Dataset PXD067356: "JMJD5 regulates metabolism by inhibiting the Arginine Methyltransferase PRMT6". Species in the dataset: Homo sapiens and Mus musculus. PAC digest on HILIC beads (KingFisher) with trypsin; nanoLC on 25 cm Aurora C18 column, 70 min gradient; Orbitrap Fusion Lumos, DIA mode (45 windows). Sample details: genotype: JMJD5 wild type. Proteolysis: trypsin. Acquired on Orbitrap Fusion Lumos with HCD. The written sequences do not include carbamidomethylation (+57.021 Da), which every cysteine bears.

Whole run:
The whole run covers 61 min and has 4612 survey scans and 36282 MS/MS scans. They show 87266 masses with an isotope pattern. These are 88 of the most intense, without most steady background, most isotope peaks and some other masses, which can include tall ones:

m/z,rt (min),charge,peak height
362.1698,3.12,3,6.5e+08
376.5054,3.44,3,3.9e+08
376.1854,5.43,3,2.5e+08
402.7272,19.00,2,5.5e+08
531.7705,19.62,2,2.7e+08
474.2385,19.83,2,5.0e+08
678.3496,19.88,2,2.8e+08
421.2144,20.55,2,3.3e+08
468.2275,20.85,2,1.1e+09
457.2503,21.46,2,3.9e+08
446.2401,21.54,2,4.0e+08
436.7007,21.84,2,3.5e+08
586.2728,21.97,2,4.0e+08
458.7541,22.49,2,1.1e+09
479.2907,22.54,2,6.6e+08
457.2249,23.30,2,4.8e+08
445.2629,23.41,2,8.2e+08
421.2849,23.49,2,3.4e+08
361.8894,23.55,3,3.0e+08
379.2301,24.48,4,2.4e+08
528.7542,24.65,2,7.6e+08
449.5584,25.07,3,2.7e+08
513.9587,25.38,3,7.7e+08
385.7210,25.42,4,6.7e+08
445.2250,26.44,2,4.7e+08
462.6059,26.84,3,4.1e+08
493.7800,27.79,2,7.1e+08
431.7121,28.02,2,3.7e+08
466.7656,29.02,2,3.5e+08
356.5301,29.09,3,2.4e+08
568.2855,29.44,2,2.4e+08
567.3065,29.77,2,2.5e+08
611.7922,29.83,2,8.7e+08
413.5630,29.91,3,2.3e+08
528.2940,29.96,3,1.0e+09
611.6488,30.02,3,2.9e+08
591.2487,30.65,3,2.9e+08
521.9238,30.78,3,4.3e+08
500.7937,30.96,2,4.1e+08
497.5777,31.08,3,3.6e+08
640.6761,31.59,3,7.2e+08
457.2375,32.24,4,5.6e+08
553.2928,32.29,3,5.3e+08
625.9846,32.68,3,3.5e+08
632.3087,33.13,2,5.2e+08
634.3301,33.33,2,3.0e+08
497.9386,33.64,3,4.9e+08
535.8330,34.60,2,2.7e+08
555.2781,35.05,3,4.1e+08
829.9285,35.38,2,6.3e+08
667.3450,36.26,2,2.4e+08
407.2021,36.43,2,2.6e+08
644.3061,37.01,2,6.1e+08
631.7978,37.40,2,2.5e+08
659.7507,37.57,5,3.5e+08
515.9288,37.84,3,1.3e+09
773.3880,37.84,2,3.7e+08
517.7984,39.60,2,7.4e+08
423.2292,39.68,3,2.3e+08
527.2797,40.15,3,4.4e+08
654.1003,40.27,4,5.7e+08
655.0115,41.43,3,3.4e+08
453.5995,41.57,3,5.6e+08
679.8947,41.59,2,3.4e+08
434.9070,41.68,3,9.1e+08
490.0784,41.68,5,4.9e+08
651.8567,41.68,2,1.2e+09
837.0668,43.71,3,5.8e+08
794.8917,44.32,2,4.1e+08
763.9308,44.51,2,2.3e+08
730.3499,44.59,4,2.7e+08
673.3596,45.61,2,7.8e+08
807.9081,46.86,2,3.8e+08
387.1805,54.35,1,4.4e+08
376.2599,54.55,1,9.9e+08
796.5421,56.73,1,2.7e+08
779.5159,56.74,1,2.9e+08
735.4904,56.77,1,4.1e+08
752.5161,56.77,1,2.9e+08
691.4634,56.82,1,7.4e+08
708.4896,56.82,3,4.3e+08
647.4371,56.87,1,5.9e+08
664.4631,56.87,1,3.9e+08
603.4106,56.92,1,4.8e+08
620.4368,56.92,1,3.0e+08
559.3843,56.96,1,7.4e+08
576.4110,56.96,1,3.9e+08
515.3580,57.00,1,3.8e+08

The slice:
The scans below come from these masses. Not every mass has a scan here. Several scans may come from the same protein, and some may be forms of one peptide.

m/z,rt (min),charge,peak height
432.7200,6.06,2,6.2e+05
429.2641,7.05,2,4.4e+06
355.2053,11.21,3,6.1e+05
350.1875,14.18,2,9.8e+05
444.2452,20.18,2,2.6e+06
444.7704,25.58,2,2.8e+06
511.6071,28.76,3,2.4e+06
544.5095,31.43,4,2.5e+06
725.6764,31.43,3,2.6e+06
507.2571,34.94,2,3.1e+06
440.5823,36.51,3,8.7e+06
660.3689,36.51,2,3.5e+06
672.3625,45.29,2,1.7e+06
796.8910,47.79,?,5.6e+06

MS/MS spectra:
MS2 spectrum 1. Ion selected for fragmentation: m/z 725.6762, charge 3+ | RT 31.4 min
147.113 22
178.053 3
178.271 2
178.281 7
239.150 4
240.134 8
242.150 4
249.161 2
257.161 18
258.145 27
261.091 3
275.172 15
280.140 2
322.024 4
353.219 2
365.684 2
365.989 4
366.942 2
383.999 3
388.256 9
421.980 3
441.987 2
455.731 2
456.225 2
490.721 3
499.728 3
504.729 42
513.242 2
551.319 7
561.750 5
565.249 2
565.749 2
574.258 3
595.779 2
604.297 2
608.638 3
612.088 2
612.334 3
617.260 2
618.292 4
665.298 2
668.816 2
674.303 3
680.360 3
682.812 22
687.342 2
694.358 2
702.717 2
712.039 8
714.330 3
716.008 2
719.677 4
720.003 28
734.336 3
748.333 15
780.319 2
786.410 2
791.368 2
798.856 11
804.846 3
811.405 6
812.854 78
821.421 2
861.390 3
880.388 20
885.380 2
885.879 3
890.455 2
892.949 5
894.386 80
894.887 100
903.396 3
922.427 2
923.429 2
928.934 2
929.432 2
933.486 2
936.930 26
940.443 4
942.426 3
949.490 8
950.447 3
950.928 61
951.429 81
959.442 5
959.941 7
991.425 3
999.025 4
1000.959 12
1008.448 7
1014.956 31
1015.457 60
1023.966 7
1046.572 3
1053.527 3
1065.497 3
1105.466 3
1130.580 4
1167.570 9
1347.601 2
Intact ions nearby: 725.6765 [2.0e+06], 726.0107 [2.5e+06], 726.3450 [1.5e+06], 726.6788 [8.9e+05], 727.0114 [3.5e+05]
Peptide matches:
1. SSNRERYDNLEMEYLQK (prob. 99%)
Fragment assignments:
147.11  y1
275.17  y2
388.26  y3
551.32  y4
680.36  y5
811.41  y6
940.44  y7
1053.53  y8
1167.57  y9
574.26  b5
365.68  b6^2+
1008.45  b8
504.73  b8^2+
561.75  b9^2+
618.29  b10^2+
682.81  b11^2+
748.33  b12^2+
812.85  b13^2+
894.39  b14^2+
950.93  b15^2+
1014.96  b16^2+
257.16  y2-H2O
258.15  y2-NH3
922.43  y7-H2O
714.33  y11-H2O^2+
991.43  b8-NH3
1105.47  b9-NH3
1347.60  b11-NH3
674.30  b11-NH3^2+
885.38  b14-H2O^2+
885.88  b14-NH3^2+
719.68  precursor-H2O^3+
720.00  precursor-NH3^3+
242.15  int(LQ)
261.09  int(EM)
894.89  b14^2+ isotope
951.43  b15^2+ isotope
1015.46  b16^2+ isotope

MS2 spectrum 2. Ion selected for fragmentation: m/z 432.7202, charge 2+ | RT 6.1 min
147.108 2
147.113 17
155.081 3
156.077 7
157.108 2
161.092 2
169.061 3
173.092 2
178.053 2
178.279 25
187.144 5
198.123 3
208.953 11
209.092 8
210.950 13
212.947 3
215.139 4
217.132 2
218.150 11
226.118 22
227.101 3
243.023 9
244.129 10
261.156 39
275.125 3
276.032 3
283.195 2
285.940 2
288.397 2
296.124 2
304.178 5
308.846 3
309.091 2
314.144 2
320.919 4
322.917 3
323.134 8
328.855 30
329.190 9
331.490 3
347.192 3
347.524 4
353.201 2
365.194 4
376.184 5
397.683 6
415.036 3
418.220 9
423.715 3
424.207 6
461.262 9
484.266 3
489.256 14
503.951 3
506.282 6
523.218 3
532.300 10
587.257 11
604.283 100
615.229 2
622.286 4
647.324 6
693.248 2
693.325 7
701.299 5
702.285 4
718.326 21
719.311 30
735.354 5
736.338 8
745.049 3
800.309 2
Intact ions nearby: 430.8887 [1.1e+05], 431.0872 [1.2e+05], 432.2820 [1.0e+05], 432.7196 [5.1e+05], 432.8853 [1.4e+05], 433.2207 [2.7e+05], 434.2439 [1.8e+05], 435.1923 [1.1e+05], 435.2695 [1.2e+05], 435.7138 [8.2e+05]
Peptide matches:
1. RFNADNK (prob. 99%)
Fragment assignments:
147.11  y1
261.16  y2
376.18  y3
304.18  b2
418.22  b3
489.26  b4
604.28  b5
718.33  b6
244.13  y2-NH3
587.26  b5-NH3
701.30  b6-NH3
461.26  a4
423.72  precursor-H2O^2+
424.21  precursor-NH3^2+

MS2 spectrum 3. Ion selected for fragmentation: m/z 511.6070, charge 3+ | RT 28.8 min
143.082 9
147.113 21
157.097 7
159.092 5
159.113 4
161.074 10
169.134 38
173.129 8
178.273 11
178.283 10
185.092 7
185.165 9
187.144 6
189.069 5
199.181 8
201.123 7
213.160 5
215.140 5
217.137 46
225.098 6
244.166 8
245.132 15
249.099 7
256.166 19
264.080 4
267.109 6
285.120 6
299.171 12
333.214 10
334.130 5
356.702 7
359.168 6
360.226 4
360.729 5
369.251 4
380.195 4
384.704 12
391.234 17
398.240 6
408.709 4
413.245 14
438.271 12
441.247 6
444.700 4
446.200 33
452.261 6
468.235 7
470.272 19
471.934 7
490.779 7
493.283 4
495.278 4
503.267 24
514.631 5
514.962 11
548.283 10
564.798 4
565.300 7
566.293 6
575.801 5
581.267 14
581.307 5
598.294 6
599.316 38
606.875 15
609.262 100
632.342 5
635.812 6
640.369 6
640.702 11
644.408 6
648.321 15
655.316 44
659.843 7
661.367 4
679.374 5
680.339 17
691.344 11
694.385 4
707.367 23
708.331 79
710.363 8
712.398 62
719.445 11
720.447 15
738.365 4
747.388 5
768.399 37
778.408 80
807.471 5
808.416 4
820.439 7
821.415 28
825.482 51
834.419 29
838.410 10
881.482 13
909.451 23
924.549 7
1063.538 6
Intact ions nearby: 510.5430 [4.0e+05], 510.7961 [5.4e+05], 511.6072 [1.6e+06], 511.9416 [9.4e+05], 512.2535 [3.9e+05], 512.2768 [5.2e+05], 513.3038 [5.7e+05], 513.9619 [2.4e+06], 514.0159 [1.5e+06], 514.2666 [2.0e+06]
Peptide matches:
1. RSDSYVLLEHSVK (prob. 99%)
Fragment assignments:
147.11  y1
333.21  y3
470.27  y4
599.32  y5
712.40  y6
356.70  y6^2+
825.48  y7
413.25  y7^2+
924.55  y8
359.17  b3
446.20  b4
609.26  b5
708.33  b6
821.42  b7
1063.54  b9
452.26  y4-H2O
581.31  y5-H2O
694.39  y6-H2O
807.47  y7-H2O
680.34  y12-NH3^2+
635.81  b11-NH3^2+
581.27  a5
380.20  int(LEH)

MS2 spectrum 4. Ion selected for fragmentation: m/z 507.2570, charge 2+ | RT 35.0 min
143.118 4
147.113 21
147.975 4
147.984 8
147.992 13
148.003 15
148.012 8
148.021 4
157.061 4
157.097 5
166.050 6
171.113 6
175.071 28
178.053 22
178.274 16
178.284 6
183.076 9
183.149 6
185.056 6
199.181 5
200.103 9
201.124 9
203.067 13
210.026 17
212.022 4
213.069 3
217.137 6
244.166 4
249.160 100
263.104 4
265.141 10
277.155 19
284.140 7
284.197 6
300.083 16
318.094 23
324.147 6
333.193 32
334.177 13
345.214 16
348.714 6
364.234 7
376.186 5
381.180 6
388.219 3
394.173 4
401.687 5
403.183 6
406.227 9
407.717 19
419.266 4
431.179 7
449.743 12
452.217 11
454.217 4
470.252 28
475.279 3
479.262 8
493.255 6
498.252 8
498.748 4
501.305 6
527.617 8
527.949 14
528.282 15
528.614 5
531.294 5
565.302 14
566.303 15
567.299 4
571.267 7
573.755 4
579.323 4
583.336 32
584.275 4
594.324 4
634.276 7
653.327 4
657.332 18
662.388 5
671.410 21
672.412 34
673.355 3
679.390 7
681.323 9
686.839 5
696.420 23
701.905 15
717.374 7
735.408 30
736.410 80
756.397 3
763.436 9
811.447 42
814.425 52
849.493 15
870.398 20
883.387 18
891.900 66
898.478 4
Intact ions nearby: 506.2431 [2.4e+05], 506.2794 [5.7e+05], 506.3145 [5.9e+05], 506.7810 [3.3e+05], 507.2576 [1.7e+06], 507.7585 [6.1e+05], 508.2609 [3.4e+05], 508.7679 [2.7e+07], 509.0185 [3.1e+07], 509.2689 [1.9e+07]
Peptide matches:
1. DSDLLHWK (prob. 99%)
Fragment assignments:
147.11  y1
333.19  y2
470.25  y3
583.34  y4
696.42  y5
348.71  y5^2+
811.45  y6
406.23  y6^2+
898.48  y7
449.74  y7^2+
203.07  b2
318.09  b3
431.18  b4
681.32  b6
566.30  y4-NH3
679.39  y5-NH3
185.06  b2-H2O
300.08  b3-H2O
175.07  a2
403.18  a4
653.33  a6
498.25  precursor-H2O^2+
498.75  precursor-NH3^2+
364.23  int(LLH)
479.26  int(DLLH)

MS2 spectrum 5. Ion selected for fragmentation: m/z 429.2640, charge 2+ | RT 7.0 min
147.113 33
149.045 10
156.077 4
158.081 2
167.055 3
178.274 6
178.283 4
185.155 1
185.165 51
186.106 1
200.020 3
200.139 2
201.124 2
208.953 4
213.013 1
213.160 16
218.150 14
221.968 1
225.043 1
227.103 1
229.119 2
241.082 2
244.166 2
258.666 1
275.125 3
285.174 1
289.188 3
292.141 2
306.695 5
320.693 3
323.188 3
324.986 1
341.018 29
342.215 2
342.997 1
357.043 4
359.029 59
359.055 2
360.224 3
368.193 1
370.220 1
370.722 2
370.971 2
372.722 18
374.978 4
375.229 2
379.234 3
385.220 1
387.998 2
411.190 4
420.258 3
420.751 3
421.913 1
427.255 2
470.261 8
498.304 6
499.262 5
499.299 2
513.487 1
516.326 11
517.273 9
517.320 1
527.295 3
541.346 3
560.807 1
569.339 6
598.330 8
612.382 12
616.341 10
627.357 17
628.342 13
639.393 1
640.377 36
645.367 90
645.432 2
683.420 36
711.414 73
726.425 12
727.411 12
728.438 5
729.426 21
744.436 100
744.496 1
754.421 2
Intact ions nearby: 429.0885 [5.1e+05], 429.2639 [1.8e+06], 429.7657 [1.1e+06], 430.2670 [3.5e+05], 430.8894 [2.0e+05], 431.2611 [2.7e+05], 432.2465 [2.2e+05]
Peptide matches:
1. IVERAAAK (prob. 99%)
Fragment assignments:
147.11  y1
218.15  y2
289.19  y3
360.22  y4
516.33  y5
258.67  y5^2+
645.37  y6
323.19  y6^2+
744.44  y7
372.72  y7^2+
213.16  b2
498.30  b4
569.34  b5
285.17  b5^2+
640.38  b6
320.69  b6^2+
711.41  b7
200.14  y2-H2O
201.12  y2-NH3
342.22  y4-H2O
499.30  y5-NH3
627.36  y6-H2O
628.34  y6-NH3
726.43  y7-H2O
727.41  y7-NH3
185.17  a2
541.35  a5
612.38  a6
683.42  a7
420.26  precursor-H2O^2+
420.75  precursor-NH3^2+
229.12  int(VE)
370.22  int(RAAA)
385.22  int(VER)

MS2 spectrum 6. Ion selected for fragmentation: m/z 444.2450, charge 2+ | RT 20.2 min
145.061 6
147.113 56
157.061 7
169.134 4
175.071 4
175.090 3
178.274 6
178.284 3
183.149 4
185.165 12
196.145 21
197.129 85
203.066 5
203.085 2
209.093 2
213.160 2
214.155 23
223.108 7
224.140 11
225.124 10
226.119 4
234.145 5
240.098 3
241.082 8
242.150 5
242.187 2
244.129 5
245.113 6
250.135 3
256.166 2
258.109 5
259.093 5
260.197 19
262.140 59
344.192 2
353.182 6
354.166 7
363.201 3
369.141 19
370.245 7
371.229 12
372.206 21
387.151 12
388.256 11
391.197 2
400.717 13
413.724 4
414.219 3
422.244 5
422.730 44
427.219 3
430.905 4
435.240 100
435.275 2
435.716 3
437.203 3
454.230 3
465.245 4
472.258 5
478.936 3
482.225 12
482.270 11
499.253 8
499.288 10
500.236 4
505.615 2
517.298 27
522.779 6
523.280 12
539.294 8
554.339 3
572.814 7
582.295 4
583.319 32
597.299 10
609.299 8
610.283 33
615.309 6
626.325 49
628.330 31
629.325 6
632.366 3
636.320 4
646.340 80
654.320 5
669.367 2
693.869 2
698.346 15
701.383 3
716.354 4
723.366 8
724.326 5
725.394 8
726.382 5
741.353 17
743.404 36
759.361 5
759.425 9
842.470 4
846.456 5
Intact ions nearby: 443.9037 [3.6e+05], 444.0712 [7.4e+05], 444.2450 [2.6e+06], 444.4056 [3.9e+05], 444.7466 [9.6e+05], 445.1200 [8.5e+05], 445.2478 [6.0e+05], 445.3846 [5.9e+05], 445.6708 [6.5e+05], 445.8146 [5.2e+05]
Peptide matches:
1. QIEEQIK (prob. 98%)
Fragment assignments:
147.11  y1
260.20  y2
388.26  y3
517.30  y4
646.34  y5
759.43  y6
242.15  b2
500.24  b4
242.19  y2-H2O
370.25  y3-H2O
371.23  y3-NH3
499.29  y4-H2O
628.33  y5-H2O
224.14  b2-H2O
225.12  b2-NH3
353.18  b3-H2O
354.17  b3-NH3
482.23  b4-H2O
610.28  b5-H2O
723.37  b6-H2O
214.16  a2
435.24  precursor-H2O^2+
369.14  int(EEQ-H2O)
387.15  int(EEQ)

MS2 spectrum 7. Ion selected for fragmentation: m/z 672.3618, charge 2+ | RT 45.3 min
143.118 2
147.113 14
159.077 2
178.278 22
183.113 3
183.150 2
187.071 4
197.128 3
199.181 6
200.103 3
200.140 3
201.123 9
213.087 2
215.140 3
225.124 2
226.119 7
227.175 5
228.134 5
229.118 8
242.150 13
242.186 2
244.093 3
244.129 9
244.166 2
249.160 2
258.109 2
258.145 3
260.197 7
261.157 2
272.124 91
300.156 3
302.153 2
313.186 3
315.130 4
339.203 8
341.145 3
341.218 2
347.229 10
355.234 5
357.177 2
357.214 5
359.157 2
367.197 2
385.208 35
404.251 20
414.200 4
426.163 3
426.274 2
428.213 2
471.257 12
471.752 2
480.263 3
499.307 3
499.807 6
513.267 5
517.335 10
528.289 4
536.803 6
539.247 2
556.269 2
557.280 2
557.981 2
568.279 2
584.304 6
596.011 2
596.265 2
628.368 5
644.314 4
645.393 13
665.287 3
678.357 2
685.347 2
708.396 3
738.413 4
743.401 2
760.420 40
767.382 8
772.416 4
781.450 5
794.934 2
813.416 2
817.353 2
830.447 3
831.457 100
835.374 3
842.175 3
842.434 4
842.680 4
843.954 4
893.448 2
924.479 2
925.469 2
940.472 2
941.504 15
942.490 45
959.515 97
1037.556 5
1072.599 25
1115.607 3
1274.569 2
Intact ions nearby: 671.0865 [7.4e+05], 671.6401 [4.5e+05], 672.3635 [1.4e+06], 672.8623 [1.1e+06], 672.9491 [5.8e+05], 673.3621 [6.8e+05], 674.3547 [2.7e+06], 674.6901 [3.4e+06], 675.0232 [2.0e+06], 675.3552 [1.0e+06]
Peptide matches:
1. (+43.01)-DLLQADQLGSLK (prob. 85%)
Fragment assignments:
147.11  y1
260.20  y2
347.23  y3
404.25  y4
517.34  y5
645.39  y6
760.42  y7
831.46  y8
959.52  y9
480.26  y9^2+
1072.60  y10
536.80  y10^2+
272.12  b2
385.21  b3
513.27  b4
584.30  b5
940.47  b8
242.19  y2-H2O
628.37  y6-NH3
743.40  y7-NH3
941.50  y9-H2O
942.49  y9-NH3
471.26  y9-H2O^2+
471.75  y9-NH3^2+
528.29  y10-NH3^2+
367.20  b3-H2O
244.13  a2
357.21  a3
159.08  int(AD-CO)
183.11  int(SL-H2O)
187.07  int(AD)
199.18  int(LL-CO)
200.10  int(QA)
201.12  int(SL)
227.18  int(LL)
242.15  int(LQ)
244.09  int(DQ)
258.15  int(LGS)
313.19  int(LQA)
315.13  int(QAD)
355.23  int(LLQ)
357.18  int(DQL)
414.20  int(DQLG)
426.27  int(LLQA)
428.21  int(LQAD)

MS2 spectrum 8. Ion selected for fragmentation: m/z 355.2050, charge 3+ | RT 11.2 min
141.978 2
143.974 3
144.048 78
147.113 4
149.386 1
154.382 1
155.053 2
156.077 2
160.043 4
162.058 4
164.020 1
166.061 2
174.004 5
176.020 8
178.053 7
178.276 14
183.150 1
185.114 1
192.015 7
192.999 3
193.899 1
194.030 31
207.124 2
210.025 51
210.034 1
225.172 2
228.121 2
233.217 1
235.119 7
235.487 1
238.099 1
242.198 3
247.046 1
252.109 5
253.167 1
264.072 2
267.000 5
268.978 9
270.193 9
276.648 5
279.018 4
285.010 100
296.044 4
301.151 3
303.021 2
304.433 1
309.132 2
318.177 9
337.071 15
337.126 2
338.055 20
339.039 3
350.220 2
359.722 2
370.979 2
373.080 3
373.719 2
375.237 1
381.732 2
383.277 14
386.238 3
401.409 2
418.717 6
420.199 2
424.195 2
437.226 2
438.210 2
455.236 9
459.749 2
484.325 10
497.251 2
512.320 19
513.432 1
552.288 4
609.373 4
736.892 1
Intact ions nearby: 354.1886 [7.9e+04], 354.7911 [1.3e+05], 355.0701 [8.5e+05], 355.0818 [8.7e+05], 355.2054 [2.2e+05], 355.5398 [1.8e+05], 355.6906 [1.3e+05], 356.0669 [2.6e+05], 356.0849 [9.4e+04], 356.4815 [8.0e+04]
Peptide matches:
1. RILEPHNGK (prob. 99%)
Fragment assignments:
147.11  y1
318.18  y3
455.24  y4
228.12  y4^2+
552.29  y5
276.65  y5^2+
270.19  b2
383.28  b3
512.32  b4
609.37  b5
373.72  b6^2+
301.15  y3-NH3
437.23  y4-H2O
438.21  y4-NH3
253.17  b2-NH3
242.20  a2
484.33  a4

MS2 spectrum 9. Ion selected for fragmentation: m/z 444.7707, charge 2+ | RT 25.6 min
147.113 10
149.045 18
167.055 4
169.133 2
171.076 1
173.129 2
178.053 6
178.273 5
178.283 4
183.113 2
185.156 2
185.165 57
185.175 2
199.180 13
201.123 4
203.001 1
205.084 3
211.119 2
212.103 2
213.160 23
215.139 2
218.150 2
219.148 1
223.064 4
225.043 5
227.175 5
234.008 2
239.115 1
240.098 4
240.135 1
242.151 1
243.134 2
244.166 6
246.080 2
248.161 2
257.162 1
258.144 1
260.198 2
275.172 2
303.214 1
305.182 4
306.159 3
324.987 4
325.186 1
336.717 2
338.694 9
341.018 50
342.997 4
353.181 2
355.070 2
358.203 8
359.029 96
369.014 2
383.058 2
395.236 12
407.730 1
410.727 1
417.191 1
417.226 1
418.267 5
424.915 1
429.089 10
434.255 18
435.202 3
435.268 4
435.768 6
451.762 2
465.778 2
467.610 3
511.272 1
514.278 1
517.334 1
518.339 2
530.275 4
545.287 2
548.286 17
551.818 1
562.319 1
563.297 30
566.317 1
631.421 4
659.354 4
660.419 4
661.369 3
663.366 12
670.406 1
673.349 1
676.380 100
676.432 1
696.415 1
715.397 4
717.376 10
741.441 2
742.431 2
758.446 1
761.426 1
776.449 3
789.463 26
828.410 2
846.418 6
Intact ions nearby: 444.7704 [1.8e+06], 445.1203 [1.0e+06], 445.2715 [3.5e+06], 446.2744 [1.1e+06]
Peptide matches:
1. VLLEMRK (prob. 99%)
Fragment assignments:
147.11  y1
303.21  y2
434.26  y3
563.30  y4
676.38  y5
338.69  y5^2+
789.46  y6
395.24  y6^2+
213.16  b2
742.43  b6
417.23  y3-NH3
545.29  y4-H2O
659.35  y5-NH3
185.17  a2
435.77  precursor-H2O^2+
199.18  int(LL-CO)
215.14  int(LE-CO)
227.18  int(LL)
243.13  int(LE)
417.19  int(EMR)
530.28  int(LEMR)

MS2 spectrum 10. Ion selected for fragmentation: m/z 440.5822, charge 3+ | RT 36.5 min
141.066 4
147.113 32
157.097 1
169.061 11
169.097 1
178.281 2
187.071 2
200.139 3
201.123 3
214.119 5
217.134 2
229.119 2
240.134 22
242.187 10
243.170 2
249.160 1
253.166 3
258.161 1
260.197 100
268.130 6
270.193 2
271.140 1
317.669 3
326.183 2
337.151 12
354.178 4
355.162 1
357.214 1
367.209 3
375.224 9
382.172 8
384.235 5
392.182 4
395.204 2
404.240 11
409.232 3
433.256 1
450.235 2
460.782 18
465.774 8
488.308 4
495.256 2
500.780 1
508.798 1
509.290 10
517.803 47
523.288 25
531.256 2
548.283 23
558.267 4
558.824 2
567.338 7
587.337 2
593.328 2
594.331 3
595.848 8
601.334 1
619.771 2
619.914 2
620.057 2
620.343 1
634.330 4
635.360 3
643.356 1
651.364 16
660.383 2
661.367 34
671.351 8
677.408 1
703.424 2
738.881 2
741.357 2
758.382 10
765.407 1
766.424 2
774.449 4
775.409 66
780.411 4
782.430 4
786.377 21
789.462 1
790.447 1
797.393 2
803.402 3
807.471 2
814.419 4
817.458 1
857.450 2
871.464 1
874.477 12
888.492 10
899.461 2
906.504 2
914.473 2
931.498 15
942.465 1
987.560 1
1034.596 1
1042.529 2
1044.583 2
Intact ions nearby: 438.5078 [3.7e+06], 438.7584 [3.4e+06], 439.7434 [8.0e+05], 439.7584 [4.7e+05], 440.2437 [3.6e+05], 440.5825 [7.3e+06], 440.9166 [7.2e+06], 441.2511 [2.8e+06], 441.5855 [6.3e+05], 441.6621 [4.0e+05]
Peptide matches:
1. EGVNIRYLDLK (prob. 99%)
Fragment assignments:
147.11  y1
260.20  y2
375.22  y3
488.31  y4
807.47  y6
404.24  y6^2+
460.78  y7^2+
1034.60  y8
517.80  y8^2+
567.34  y9^2+
595.85  y10^2+
187.07  b2
242.19  y2-H2O
243.17  y2-NH3
357.21  y3-H2O
789.46  y6-H2O
790.45  y6-NH3
508.80  y8-H2O^2+
509.29  y8-NH3^2+
558.82  y9-NH3^2+
587.34  y10-NH3^2+
169.06  b2-H2O
268.13  b3-H2O
382.17  b4-H2O
495.26  b5-H2O
814.42  b7-H2O
1042.53  b9-H2O
157.10  int(GV)
201.12  int(LD-CO)
214.12  int(VN)
229.12  int(LD)
270.19  int(IR)
271.14  int(GVN)
384.24  int(NIR)
392.18  int(YLD)
433.26  int(IRY)
548.28  int(RYLD)

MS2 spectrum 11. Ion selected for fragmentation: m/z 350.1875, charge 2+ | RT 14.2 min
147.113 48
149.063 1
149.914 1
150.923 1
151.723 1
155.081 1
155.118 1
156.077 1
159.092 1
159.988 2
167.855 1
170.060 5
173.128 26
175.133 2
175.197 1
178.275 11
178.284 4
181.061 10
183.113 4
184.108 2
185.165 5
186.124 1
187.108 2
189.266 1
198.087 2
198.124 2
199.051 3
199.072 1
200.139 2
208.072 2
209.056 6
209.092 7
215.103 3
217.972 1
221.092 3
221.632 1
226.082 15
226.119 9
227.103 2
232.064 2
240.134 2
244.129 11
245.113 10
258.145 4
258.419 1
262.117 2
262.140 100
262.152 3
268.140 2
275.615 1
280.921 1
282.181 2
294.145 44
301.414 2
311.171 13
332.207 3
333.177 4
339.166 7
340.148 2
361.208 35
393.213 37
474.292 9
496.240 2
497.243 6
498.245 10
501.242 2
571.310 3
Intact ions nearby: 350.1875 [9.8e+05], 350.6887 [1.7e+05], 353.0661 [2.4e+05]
Peptide matches:
1. (-17.03)-QGGIVDK (prob. 95%)
Fragment assignments:
147.11  y1
262.14  y2
361.21  y3
474.29  y4
226.08  b3
339.17  b4
244.13  y2-H2O
245.11  y2-NH3
571.31  y6-NH3
208.07  b3-H2O
209.06  b3-NH3
198.09  a3
311.17  a4
187.11  int(VD-CO)
215.10  int(VD)

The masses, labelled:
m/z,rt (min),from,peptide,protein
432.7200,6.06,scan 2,RFNADNK,HELLS
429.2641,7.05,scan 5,IVERAAAK,HELLS
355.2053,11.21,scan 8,RILEPHNGK,PTPN1
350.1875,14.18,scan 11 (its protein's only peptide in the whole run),(-17.03)-QGGIVDK,MAGI2 (rests on one peptide)
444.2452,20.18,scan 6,QIEEQIK,STRN4 (or a close relative)
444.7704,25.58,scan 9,VLLEMRK,PTPN1
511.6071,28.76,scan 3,RSDSYVLLEHSVK,ANAPC5
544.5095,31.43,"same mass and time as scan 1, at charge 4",SSNRERYDNLEMEYLQK,NUP133
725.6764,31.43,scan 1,SSNRERYDNLEMEYLQK,NUP133
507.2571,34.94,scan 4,DSDLLHWK,ANAPC5
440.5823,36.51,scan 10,EGVNIRYLDLK,NUP133
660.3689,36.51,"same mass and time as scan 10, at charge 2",EGVNIRYLDLK,NUP133
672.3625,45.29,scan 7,(+43.01)-DLLQADQLGSLK,NUP133
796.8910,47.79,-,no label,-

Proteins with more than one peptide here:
- Scans 1, 7 and 10: 3 peptides of Nuclear pore complex protein Nup133 (NUP133, Q8WUM0). These scans cover residues 336-346, 826-842 and 1124-1135 of its 1156 residues.
- Scans 2 and 5: 2 peptides of Lymphoid-specific helicase (HELLS, Q9NRZ9). These scans cover residues 372-378 and 732-739 of its 838 residues.
- Scans 3 and 4: 2 peptides of Anaphase-promoting complex subunit 5 (ANAPC5, Q9UJX4). These scans cover residues 354-366 and 404-411 of its 755 residues.
- Scans 8 and 9: 2 peptides of Tyrosine-protein phosphatase non-receptor type 1 (PTPN1, P18031). These scans cover residues 249-255 and 315-323 of its 435 residues.